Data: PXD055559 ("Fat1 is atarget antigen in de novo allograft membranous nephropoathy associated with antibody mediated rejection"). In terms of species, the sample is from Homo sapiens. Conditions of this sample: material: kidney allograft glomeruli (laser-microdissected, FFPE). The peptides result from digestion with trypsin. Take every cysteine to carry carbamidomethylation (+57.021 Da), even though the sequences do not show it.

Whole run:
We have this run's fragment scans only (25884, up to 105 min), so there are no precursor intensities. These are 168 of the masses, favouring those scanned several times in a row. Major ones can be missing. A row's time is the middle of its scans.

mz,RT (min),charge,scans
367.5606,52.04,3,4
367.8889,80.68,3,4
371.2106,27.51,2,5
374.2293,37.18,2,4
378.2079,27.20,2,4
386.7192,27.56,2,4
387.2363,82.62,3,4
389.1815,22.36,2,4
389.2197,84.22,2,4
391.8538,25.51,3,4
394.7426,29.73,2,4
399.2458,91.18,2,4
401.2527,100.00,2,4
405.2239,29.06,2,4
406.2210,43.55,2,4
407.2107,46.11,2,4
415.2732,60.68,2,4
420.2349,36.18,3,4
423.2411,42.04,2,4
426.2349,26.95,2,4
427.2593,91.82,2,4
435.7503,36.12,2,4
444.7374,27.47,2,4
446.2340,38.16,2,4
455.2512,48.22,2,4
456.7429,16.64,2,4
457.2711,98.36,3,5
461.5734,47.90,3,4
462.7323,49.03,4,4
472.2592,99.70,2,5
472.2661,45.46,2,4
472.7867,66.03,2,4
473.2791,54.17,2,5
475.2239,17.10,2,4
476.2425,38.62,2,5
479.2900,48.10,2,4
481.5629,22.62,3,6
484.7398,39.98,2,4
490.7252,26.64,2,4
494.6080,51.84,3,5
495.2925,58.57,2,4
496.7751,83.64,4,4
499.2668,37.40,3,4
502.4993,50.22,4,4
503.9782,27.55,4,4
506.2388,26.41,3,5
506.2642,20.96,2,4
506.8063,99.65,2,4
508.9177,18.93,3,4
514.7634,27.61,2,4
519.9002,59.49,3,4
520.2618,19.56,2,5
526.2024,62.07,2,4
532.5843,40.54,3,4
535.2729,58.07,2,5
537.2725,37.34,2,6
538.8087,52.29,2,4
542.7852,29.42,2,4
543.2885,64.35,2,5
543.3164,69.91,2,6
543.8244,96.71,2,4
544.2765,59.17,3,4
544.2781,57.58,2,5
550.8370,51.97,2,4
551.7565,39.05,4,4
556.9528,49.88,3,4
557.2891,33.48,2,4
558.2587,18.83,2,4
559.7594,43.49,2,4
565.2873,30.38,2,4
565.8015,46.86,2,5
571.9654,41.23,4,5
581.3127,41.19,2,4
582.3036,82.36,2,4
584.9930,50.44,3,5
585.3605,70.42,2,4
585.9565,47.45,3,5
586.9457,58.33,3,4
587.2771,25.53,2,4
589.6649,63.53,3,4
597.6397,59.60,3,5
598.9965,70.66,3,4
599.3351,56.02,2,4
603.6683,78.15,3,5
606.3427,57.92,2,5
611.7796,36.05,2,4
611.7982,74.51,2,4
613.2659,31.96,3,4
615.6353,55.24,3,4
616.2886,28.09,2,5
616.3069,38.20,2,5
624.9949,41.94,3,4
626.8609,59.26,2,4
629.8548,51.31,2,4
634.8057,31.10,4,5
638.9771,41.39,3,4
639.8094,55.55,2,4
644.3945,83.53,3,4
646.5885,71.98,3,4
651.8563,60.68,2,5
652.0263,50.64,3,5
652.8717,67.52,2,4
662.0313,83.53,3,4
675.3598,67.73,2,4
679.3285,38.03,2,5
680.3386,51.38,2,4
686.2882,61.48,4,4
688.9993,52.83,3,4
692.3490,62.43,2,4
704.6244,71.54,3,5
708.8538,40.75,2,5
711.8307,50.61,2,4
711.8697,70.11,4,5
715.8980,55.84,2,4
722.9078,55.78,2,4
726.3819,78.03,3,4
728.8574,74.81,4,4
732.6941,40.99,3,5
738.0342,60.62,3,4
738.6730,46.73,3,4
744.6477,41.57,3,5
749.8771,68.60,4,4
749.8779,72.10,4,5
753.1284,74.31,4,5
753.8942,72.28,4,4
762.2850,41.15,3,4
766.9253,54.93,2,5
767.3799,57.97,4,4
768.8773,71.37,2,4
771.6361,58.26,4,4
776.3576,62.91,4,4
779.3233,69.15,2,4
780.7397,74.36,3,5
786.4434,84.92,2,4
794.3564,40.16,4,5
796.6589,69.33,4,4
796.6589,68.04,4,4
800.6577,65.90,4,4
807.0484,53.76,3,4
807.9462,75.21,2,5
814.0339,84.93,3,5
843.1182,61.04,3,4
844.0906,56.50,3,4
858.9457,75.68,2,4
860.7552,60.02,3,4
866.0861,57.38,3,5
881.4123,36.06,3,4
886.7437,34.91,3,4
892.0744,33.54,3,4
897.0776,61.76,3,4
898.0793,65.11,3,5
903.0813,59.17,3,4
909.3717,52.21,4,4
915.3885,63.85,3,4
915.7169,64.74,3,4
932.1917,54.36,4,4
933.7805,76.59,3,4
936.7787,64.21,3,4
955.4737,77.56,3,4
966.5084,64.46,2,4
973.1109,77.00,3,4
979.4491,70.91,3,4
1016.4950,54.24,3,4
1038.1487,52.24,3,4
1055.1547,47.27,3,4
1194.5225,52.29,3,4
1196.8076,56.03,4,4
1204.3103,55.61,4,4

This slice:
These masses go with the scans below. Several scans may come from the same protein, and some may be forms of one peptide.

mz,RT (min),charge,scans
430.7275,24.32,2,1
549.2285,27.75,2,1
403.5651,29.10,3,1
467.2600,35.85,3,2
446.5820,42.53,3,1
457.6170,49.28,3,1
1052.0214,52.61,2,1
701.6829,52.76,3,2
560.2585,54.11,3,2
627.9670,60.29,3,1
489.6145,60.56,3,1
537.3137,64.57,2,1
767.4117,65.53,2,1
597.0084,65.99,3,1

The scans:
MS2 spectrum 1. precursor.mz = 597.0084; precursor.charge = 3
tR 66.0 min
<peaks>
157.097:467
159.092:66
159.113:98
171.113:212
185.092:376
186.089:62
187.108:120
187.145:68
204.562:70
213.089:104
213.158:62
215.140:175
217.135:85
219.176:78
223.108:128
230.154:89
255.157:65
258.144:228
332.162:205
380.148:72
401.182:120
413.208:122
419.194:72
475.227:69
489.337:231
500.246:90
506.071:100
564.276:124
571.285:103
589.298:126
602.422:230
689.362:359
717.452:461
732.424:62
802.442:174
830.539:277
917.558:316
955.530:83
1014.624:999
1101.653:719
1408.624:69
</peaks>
Match: SPFSVAVSPSLDLSK[+14.0157]IK
Confidence: medium, 80%
Also possible: SPFSVAVSPSLDLSKIK[+14.0157] [very low, 5%]
Too few site-determining ions to place the modification firmly.
Fragment assignments (first sequence):
a2+: 157.097
int SV-CO: 159.113
int VA: 171.113
b2+: 185.092
int SV: 187.108
int SVA: 258.144
b3+: 332.162
b4-H2O+: 401.182
b4+: 419.194
y4+: 489.337
b5-H2O+: 500.246
b6-H2O+: 571.285
b6+: 589.298
y5+: 602.422
y6+: 717.452
y7+: 830.539
y8+: 917.558
y9+: 1014.624
y10+: 1101.653

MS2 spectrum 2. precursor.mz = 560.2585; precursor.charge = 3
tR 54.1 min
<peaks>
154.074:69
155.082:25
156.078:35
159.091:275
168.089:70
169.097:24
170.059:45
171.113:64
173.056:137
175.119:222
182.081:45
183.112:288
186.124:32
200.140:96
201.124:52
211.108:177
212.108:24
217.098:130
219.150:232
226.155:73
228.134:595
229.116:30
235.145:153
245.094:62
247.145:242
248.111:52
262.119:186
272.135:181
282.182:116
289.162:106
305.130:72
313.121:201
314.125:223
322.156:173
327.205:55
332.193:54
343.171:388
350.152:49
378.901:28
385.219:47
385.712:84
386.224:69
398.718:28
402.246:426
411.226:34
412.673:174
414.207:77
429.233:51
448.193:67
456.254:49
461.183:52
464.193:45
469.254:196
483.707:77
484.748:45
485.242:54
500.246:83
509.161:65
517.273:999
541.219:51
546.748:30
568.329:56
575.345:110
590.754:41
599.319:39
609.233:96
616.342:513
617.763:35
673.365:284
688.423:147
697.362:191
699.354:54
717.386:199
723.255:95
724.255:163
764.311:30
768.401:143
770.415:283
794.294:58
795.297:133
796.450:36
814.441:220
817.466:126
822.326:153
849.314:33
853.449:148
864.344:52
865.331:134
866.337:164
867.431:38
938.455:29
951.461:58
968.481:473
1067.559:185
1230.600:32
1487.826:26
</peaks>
Match: LNVEVDAAPTVDLNR plus an iron(III) ion in place of three protons (+52.911 Da), site not determined
Confidence: fairly high, 90%
Fragment assignments:
y1+: 175.119
a2+: 200.140
b2-NH3+: 211.108
b2+: 228.134
y2-NH3+: 272.135
y2+: 289.162
b3+: 327.205
y3-NH3+: 385.219
y7-H2O++: 398.718
y3+: 402.246
int TVDL: 429.233
y4-NH3+: 500.246
b4+: 509.161
y4+: 517.273
y5-NH3+: 599.319
y5+: 616.342
y6+: 717.386
b6+: 723.255
b7+: 794.294
y7+: 814.441
b8+: 865.331

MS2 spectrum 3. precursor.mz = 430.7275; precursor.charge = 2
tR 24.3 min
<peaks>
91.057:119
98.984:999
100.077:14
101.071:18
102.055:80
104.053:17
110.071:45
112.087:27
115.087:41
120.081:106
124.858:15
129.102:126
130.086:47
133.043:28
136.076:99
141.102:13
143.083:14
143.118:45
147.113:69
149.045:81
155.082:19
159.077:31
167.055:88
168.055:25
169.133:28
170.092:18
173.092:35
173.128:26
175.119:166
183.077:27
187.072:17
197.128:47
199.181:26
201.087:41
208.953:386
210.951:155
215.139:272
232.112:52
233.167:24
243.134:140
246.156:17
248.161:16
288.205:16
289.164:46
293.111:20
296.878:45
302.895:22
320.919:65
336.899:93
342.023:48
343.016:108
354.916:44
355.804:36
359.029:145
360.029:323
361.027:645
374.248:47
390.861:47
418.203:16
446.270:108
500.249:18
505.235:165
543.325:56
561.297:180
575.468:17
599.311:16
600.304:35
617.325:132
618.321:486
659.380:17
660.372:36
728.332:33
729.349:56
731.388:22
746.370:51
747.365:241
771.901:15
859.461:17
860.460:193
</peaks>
Match: LELSENR
Confidence: fairly high, 95%
Fragment assignments:
imm(E): 102.055
imm(R-NH3): 112.087
y1+: 175.119
a2+: 215.139
b2+: 243.134
y2+: 289.164
y3+: 418.203
y4+: 505.235
y5-H2O+: 600.304
y5+: 618.321
y6-H2O+: 729.349
y6+: 747.365

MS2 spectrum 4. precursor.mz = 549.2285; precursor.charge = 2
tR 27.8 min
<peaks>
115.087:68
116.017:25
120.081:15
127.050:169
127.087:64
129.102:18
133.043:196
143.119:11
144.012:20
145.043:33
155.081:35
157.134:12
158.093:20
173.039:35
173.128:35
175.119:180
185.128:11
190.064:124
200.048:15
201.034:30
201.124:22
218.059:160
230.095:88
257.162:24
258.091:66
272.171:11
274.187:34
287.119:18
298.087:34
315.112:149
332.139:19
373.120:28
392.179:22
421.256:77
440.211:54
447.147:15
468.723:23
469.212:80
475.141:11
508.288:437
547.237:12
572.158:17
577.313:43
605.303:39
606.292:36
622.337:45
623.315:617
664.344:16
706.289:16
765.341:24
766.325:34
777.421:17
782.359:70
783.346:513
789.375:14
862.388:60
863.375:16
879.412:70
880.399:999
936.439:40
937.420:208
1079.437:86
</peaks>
Match: CGPCN[+0.9840]SFVR
Confidence: high, 99%
Fragment assignments:
imm(F): 120.081
int GP-CO: 127.087
a1+: 133.043
int GP: 155.081
y1-NH3+: 158.093
y1+: 175.119
a2+: 190.064
b2-H2O+: 200.048
b2+: 218.059
int PC-CO: 230.095
y2-NH3+: 257.162
int PC: 258.091
y2+: 274.187
a3+: 287.119
b3+: 315.112
int PCN[+0.9840]: 373.120
y6++: 392.179
y3+: 421.256
a4+: 447.147
y8++: 469.212
b4+: 475.141
y4+: 508.288
b5-H2O+: 572.158
y5-H2O+: 605.303
y5-NH3+: 606.292
y5+: 623.315
int PCN[+0.9840]SFV: 706.289
y6-H2O+: 765.341
y6-NH3+: 766.325
y6+: 783.346
y7-H2O+: 862.388
y7-NH3+: 863.375
y7+: 880.399
y8+: 937.420

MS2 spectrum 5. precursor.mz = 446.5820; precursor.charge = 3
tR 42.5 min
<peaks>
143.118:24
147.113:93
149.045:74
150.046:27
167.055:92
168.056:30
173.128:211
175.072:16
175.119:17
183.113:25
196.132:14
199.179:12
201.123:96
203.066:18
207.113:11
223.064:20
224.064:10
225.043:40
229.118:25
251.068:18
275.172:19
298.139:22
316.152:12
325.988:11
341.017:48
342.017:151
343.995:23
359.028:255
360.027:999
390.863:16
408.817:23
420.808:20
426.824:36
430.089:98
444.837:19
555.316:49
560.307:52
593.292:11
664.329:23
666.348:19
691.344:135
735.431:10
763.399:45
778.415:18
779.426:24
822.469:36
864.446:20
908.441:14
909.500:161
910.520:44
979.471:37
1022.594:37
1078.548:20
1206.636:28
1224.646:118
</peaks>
Match: IDSLSSFK[+14.0157]EAVK
Confidence: medium, 65%
Also possible: IDSLSSFKE[+14.0157]AVK [very low, 15%]
Too few site-determining ions to place the modification firmly.
Fragment assignments (first sequence):
y1+: 147.113
a2+: 201.123
b2+: 229.118
b3-H2O+: 298.139
b3+: 316.152
y10++: 555.316
y6+: 735.431
y7+: 822.469
y8+: 909.500
y9+: 1022.594
y11-H2O+: 1206.636
y11+: 1224.646

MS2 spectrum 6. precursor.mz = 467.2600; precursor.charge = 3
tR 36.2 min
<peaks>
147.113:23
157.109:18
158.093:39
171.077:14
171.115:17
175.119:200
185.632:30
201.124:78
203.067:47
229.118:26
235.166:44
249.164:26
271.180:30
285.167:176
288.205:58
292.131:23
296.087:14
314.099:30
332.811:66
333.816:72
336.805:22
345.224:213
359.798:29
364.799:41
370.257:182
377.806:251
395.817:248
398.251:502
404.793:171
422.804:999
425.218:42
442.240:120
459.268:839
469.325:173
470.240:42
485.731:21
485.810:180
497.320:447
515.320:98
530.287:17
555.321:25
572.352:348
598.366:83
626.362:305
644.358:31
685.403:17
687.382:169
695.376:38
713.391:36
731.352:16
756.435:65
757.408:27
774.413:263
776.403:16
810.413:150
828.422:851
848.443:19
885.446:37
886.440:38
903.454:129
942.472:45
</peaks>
Match: RQLVESDINGLR
Confidence: high, 99%
Fragment assignments:
y1-H2O+: 157.109
y1-NH3+: 158.093
int GL: 171.115
y1+: 175.119
int VE-CO: 201.124
int SD: 203.067
int VE: 229.118
b4++: 249.164
y2-NH3+: 271.180
b2+: 285.167
y2+: 288.205
y3+: 345.224
a3+: 370.257
b3+: 398.251
y4-NH3+: 442.240
y4+: 459.268
a4+: 469.325
b4+: 497.320
y5-NH3+: 555.321
y5+: 572.352
a5+: 598.366
b5+: 626.362
a6+: 685.403
y6+: 687.382
b6+: 713.391
y7+: 774.413
b7-H2O+: 810.413
b7+: 828.422
y8-H2O+: 885.446
y8+: 903.454

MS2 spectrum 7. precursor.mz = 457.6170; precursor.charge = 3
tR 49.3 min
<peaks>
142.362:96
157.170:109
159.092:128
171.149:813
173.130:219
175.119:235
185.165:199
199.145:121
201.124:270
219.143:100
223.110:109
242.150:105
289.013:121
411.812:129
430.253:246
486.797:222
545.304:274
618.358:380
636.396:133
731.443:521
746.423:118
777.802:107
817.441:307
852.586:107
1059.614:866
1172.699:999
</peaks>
Match: VVISLQLTAEK[+14.0157]R
Confidence: medium, 70%
Also possible: VVISLQLTAE[+14.0157]KR [very low, 15%]
Too few site-determining ions to place the modification firmly.
Fragment assignments (first sequence):
a2+: 171.149
int IS-CO: 173.130
y1+: 175.119
b2+: 199.145
int IS: 201.124
int LQ: 242.150
y7++: 430.253
y8++: 486.797
y5+: 618.358
y11++: 636.396
y6+: 731.443
y9+: 1059.614
y10+: 1172.699

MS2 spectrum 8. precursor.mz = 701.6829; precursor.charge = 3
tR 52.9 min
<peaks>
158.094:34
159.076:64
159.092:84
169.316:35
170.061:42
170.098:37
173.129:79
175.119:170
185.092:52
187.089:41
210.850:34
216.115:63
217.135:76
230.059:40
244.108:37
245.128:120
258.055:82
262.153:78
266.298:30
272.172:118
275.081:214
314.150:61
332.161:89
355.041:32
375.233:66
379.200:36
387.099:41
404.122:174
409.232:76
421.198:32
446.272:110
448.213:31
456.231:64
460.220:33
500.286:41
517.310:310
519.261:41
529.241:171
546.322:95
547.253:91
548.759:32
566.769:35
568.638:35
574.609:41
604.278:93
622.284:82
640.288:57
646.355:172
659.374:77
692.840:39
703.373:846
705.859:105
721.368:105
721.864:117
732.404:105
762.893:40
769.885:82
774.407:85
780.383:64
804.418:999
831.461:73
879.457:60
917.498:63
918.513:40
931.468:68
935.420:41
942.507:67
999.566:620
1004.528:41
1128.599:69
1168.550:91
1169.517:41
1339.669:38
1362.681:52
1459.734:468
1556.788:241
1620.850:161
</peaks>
Match: AGSPFSPPPSSSSLTGEAAISR
Confidence: high, 99%
Fragment assignments:
y1-NH3+: 158.094
int TG: 159.076
y1+: 175.119
int SP: 185.092
y2-NH3+: 245.128
y2+: 262.153
int SPF-H2O: 314.150
int SPF: 332.161
y3+: 375.233
int SPPP: 379.200
y4+: 446.272
b5+: 460.220
y5-NH3+: 500.286
y5+: 517.310
b6-H2O+: 529.241
b6+: 547.253
y6+: 646.355
y7+: 703.373
y15-H2O++: 721.368
y15-NH3++: 721.864
y16-H2O++: 769.885
y8+: 804.418
y9+: 917.498
y10+: 1004.528
y14+: 1362.681
y15+: 1459.734
y16+: 1556.788

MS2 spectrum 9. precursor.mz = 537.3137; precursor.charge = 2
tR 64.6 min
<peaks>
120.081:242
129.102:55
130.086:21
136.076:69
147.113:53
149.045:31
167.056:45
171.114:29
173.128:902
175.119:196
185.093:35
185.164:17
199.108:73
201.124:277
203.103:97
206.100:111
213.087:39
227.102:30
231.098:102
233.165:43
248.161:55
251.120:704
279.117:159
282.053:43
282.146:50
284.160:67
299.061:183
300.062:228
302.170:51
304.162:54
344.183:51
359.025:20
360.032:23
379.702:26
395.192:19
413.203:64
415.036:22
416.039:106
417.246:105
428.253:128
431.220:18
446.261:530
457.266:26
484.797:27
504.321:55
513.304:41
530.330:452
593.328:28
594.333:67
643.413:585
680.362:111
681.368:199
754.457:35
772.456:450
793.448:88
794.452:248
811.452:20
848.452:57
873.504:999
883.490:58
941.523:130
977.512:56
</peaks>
Match: SLTEILLER
Confidence: high, 99%
Fragment assignments:
a2+: 173.128
y1+: 175.119
b2+: 201.124
int TE-CO: 203.103
int TE-H2O: 213.087
int TE: 231.098
b3-H2O+: 284.160
b3+: 302.170
y2+: 304.162
int LTE: 344.183
b4-H2O+: 413.203
y3+: 417.246
y7-H2O++: 428.253
int LTEI: 457.266
y8-H2O++: 484.797
y4-NH3+: 513.304
y4+: 530.330
y5+: 643.413
y6+: 772.456
y7+: 873.504
Another precursor seems to contribute: MFLSFPTTK (2+, m/z 536.28): y1+ 147.113, y2+ 248.161, b2+ 279.117, y4+ 446.261, y5+ 593.328, y6+ 680.362, y7+ 793.448

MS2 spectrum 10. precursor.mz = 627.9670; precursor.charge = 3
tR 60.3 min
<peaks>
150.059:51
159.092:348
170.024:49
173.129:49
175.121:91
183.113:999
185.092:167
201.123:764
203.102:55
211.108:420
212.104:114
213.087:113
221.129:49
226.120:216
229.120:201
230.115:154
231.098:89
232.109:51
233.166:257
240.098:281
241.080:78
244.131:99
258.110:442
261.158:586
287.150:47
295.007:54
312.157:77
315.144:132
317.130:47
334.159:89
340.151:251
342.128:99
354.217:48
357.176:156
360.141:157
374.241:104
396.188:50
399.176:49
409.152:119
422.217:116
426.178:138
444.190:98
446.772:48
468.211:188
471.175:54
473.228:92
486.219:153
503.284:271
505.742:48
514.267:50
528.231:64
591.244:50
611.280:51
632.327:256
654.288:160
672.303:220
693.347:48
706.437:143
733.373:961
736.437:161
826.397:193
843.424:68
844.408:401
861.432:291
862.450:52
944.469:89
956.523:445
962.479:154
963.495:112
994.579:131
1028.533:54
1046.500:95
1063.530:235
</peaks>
Match: EVEQWFTTQTEELNK
Confidence: high, 99%
Fragment assignments:
imm(W): 159.092
int TT-H2O: 185.092
a2+: 201.123
int TT: 203.102
b2-H2O+: 211.108
int TQ-H2O: 212.104
int TE-H2O: 213.087
b2+: 229.120
int TQ: 230.115
int TE: 231.098
int EQ-H2O: 240.098
y2-NH3+: 244.131
int EQ: 258.110
y2+: 261.158
int QW-CO: 287.150
int QW: 315.144
int WF: 334.159
b3-H2O+: 340.151
int TEE-H2O: 342.128
int VEQ: 357.176
int TEE: 360.141
y3+: 374.241
y7-H2O++: 422.217
int EQW-H2O: 426.178
int EQW: 444.190
b4-H2O+: 468.211
y8-NH3++: 473.228
b4+: 486.219
y4+: 503.284
y5+: 632.327
b5-H2O+: 654.288
b5+: 672.303
y6+: 733.373
y7-H2O+: 843.424
y7-NH3+: 844.408
y7+: 861.432
y8-H2O+: 944.469
y8+: 962.479
y9-NH3+: 1046.500
y9+: 1063.530

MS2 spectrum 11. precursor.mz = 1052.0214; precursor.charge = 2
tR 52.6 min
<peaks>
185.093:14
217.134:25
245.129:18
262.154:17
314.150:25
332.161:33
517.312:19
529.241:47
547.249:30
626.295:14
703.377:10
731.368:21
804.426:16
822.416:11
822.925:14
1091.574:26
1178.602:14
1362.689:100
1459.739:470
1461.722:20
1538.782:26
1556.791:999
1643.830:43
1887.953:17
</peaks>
Same neutral mass as scan 8, in a different charge state and at about the same time. The peaks in common include scan 8's b6+, y2+, y5+, y7+, y8+, y14+, y15+ and y16+.
Match: AGSPFSPPPSSSSLTGEAAISR
Confidence: high, 99%
Fragment assignments:
int SP: 185.093
y2-NH3+: 245.129
y2+: 262.154
int SPF-H2O: 314.150
int SPF: 332.161
y5+: 517.312
b6-H2O+: 529.241
b6+: 547.249
b7-H2O+: 626.295
y7+: 703.377
y8+: 804.426
y17++: 822.416
y17++ iso1: 822.925
y11+: 1091.574
y12+: 1178.602
y14+: 1362.689
y15+: 1459.739
y16-H2O+: 1538.782
y16+: 1556.791
y17+: 1643.830
y19+: 1887.953

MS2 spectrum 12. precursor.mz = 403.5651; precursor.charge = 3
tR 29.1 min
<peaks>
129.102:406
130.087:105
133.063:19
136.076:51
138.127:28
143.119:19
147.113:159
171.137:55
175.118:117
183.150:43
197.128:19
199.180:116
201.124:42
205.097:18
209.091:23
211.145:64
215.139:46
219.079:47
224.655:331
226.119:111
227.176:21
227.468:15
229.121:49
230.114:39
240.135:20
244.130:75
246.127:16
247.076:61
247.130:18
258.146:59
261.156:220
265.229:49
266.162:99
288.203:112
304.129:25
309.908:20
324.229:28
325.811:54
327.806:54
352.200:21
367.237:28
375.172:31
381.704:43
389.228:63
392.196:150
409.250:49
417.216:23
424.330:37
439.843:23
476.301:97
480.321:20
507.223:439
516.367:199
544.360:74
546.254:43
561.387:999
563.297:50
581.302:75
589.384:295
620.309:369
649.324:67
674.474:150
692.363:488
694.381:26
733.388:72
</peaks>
Match: HKPLLIDMNK
Confidence: high, 99%
Fragment assignments:
y1-H2O+: 129.102
y1-NH3+: 130.087
y1+: 147.113
y2-NH3+: 244.130
y2+: 261.156
b2+: 266.162
int PLL: 324.229
y3-NH3+: 375.172
y3+: 392.196
b7++: 409.250
b4+: 476.301
y4+: 507.223
a5+: 561.387
b5+: 589.384
y5+: 620.309
y6+: 733.388

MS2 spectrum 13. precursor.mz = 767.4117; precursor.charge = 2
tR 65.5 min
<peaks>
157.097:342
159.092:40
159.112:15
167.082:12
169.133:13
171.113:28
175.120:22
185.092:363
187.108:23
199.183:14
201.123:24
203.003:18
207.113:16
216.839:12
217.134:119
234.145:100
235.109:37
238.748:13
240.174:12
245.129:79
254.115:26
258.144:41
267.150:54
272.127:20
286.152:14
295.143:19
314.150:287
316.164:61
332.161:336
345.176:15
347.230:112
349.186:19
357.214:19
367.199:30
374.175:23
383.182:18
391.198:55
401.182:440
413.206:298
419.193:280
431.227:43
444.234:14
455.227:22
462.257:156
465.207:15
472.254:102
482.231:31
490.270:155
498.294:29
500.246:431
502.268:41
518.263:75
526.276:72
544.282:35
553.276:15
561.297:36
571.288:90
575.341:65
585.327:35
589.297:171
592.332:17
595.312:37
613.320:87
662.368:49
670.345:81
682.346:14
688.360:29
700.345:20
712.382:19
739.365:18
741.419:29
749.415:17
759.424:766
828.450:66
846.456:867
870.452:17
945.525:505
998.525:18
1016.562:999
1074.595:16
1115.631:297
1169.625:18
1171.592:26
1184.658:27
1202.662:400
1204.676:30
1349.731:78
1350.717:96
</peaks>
Match: SPFSVAVSPSLDLSK
Confidence: high, 99%
Fragment assignments:
a2+: 157.097
int SV-CO: 159.112
b2-H2O+: 167.082
int VA: 171.113
b2+: 185.092
int SV: 187.108
int SL: 201.123
int FS-CO: 207.113
int PF-CO: 217.134
y2+: 234.145
int FS: 235.109
int PF: 245.129
int SVA: 258.144
b3-H2O+: 314.150
b3+: 332.161
y3+: 347.230
int SVAV: 357.214
a4+: 391.198
b4-H2O+: 401.182
int PSLD: 413.206
b4+: 419.193
int PFSV: 431.227
y4+: 462.257
b5-H2O+: 500.246
int PFSVA: 502.268
b5+: 518.263
b6-H2O+: 571.288
y5+: 575.341
b6+: 589.297
int PSLDLS: 613.320
y6+: 662.368
b7+: 688.360
y7-H2O+: 741.419
y7+: 759.424
y8-H2O+: 828.450
y8+: 846.456
y9+: 945.525
y10+: 1016.562
y11+: 1115.631
y12-H2O+: 1184.658
y12+: 1202.662
y13+: 1349.731

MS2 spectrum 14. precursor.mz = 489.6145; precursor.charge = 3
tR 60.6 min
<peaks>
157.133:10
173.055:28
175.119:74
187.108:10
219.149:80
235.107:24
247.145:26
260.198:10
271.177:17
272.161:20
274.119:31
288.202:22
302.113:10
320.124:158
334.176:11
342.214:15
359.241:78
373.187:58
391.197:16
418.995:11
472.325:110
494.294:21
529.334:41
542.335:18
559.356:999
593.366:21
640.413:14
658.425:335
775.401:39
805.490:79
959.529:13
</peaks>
Match: K[+28.0313]TVTAMDVVYALK
Confidence: very low, 35%
Also possible: [+28.0313]-KTVTAMDVVYALK [very low, 5%]
Too few site-determining ions to place the modification firmly.
Fragment assignments (first sequence):
y2+: 260.198
y4+: 494.294
b5+: 529.334
y5+: 593.366
b7+: 775.401

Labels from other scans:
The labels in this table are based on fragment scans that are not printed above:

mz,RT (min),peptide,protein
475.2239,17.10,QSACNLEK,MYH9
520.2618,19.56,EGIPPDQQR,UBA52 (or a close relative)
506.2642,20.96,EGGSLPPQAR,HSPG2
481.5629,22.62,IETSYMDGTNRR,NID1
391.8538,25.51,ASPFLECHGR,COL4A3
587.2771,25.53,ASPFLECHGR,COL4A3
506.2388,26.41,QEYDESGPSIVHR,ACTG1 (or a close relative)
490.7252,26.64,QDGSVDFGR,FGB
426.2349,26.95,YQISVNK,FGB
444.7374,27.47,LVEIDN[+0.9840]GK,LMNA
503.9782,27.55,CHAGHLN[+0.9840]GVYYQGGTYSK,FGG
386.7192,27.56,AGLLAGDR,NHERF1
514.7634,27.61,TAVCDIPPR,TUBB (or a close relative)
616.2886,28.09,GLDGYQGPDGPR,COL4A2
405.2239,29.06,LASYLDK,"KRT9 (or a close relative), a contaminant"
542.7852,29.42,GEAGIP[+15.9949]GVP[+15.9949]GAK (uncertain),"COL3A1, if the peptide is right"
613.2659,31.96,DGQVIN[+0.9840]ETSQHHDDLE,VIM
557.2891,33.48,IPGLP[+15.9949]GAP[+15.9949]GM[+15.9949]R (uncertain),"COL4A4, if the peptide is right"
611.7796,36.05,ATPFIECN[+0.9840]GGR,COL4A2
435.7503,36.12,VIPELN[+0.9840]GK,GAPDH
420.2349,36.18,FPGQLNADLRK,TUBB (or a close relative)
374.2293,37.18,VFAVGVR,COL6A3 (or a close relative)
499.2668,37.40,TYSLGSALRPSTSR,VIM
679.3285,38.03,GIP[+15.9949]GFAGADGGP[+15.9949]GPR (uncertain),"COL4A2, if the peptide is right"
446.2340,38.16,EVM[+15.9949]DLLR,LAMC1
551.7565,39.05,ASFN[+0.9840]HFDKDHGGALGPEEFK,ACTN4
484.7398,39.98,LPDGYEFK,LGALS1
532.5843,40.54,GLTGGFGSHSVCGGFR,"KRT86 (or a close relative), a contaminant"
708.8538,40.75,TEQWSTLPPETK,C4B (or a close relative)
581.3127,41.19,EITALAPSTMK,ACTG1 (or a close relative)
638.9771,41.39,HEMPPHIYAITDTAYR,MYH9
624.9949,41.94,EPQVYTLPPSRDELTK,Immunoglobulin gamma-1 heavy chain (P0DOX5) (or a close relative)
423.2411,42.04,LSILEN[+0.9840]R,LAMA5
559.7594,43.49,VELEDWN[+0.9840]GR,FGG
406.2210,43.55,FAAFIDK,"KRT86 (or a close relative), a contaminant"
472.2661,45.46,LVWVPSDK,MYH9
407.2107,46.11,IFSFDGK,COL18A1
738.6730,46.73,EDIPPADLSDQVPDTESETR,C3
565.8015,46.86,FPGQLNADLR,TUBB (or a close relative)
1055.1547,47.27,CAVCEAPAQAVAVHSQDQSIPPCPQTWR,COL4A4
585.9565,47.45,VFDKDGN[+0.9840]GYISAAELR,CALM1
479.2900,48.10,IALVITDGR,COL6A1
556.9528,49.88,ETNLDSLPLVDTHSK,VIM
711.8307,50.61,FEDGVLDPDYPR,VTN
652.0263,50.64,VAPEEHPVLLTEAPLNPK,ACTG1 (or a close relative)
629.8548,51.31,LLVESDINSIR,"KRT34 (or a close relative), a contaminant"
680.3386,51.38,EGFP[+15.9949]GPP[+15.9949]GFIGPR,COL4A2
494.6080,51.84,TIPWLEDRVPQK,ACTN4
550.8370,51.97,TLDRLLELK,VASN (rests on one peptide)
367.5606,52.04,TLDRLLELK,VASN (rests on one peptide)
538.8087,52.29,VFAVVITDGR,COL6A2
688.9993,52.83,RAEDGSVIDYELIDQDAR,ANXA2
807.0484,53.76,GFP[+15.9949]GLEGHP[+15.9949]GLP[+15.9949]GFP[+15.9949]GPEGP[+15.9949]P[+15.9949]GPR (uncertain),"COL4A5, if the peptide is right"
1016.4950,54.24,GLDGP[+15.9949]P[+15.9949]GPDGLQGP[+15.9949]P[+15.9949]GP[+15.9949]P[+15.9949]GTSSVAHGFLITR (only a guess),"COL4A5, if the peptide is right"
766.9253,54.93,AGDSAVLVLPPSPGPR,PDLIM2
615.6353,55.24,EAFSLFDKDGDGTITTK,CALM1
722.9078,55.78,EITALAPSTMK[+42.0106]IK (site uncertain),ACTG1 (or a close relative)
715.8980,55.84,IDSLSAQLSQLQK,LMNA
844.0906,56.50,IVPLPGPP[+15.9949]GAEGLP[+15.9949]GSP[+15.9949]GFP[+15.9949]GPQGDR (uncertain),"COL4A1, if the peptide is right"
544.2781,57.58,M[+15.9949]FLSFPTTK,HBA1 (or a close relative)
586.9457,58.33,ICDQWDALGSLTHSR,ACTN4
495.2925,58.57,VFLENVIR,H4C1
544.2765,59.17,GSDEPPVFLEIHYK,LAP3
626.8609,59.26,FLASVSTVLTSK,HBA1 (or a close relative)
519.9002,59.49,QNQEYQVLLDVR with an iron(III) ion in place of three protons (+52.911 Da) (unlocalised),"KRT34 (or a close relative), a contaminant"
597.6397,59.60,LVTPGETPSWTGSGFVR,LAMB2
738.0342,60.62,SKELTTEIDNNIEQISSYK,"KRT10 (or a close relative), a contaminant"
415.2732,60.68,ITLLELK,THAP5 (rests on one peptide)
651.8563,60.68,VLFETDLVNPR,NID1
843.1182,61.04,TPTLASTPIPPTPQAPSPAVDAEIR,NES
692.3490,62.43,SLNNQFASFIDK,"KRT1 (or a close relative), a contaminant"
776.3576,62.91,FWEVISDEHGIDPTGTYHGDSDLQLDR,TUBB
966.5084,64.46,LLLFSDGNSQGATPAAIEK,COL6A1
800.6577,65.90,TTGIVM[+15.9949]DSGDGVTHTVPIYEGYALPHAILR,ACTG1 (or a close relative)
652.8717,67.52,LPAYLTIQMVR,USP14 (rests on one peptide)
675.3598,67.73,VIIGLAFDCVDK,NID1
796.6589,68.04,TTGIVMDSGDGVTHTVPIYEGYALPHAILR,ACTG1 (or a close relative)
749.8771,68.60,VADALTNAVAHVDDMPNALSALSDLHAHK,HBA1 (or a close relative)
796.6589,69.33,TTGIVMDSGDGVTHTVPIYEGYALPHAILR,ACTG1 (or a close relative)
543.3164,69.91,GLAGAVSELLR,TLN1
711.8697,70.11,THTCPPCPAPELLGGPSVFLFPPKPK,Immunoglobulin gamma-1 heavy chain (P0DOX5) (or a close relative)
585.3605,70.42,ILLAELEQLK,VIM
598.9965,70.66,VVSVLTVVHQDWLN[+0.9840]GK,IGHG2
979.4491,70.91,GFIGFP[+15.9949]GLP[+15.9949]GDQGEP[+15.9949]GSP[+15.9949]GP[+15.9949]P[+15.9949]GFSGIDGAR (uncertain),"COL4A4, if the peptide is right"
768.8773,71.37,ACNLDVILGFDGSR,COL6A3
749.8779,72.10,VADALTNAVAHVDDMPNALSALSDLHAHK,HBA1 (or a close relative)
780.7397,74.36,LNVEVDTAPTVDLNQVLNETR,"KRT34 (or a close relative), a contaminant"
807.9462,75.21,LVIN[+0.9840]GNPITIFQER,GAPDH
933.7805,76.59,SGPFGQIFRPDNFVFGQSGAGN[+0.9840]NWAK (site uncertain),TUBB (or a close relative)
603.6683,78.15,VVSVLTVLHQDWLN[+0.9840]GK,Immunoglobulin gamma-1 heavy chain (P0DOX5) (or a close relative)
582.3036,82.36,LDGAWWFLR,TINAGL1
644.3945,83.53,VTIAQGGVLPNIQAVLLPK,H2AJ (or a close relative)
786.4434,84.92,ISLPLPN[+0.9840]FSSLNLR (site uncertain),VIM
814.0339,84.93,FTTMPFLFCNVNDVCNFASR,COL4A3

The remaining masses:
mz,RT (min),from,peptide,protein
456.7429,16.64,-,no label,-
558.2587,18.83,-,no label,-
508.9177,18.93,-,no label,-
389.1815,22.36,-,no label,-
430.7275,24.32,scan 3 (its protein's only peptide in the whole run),LELSENR,ANP32B (rests on one peptide)
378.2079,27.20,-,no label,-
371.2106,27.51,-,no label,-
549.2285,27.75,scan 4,CGPCN[+0.9840]SFVR,"KRT31 (or a close relative), a contaminant"
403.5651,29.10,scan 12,HKPLLIDMNK,PLEC
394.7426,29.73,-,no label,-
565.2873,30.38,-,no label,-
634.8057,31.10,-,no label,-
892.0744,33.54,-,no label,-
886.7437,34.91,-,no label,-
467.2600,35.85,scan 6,RQLVESDINGLR,"KRT31 (or a close relative), a contaminant"
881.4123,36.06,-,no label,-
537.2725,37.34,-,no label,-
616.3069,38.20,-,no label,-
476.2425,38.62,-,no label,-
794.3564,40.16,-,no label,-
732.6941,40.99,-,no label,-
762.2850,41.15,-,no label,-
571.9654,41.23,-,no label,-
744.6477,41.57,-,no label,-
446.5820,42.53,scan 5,IDSLSSFK[+14.0157]EAVK (uncertain),"COL6A2, if the peptide is right"
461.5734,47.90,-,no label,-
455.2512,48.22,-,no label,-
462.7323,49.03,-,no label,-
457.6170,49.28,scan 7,VVISLQLTAEK[+14.0157]R (site uncertain),PRDX6
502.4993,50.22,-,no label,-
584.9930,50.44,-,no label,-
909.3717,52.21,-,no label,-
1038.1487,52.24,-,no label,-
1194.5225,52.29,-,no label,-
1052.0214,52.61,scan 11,AGSPFSPPPSSSSLTGEAAISR,PDLIM2
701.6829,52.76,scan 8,AGSPFSPPPSSSSLTGEAAISR,PDLIM2
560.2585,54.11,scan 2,"LNVEVDAAPTVDLNR, carrying an iron(III) ion in place of three protons (+52.911 Da) at an undetermined site","KRT31 (or a close relative), a contaminant"
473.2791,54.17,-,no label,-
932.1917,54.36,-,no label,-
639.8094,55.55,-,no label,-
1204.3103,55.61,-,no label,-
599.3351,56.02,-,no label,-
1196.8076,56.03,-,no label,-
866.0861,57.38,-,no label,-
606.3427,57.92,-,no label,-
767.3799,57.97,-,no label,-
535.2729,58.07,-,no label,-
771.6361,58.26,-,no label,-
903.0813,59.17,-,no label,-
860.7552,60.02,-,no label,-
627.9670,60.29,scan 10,EVEQWFTTQTEELNK,"KRT31 (or a close relative), a contaminant"
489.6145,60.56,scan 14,K[+28.0313]TVTAMDVVYALK (only a guess),"H4C1, if the peptide is right"
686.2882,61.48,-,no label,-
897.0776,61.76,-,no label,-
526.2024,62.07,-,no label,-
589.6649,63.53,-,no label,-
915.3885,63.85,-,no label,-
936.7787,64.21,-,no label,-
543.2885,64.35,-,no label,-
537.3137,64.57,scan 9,SLTEILLER,NPHS2
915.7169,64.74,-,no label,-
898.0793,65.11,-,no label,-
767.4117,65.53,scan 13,SPFSVAVSPSLDLSK,FLNA
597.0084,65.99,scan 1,SPFSVAVSPSLDLSK[+14.0157]IK (site uncertain),FLNA
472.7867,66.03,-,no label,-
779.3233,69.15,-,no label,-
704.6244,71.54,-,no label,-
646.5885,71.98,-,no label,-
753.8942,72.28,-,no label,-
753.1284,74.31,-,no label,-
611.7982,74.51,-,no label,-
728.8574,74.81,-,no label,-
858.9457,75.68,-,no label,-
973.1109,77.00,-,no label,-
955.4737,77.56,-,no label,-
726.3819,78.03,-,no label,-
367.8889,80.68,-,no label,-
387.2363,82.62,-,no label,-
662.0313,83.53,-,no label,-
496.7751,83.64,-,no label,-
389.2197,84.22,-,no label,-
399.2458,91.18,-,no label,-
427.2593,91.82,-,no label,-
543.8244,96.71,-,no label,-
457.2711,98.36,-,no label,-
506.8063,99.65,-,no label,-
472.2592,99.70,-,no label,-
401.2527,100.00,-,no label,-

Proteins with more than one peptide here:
- Scans 1 and 13: 2 peptides of Filamin-A (FLNA, P21333). These scans cover residues 959-975 of its 2647 residues.
- Scans 2, 4, 6 and 10: 4 peptides of Keratin, type I cuticular Ha1 (KRT31, Q15323), a common contaminant. These scans cover residues 152-163, 209-223, 242-256 and 408-416 of its 416 residues. 1 of the peptides could also come from a close relative.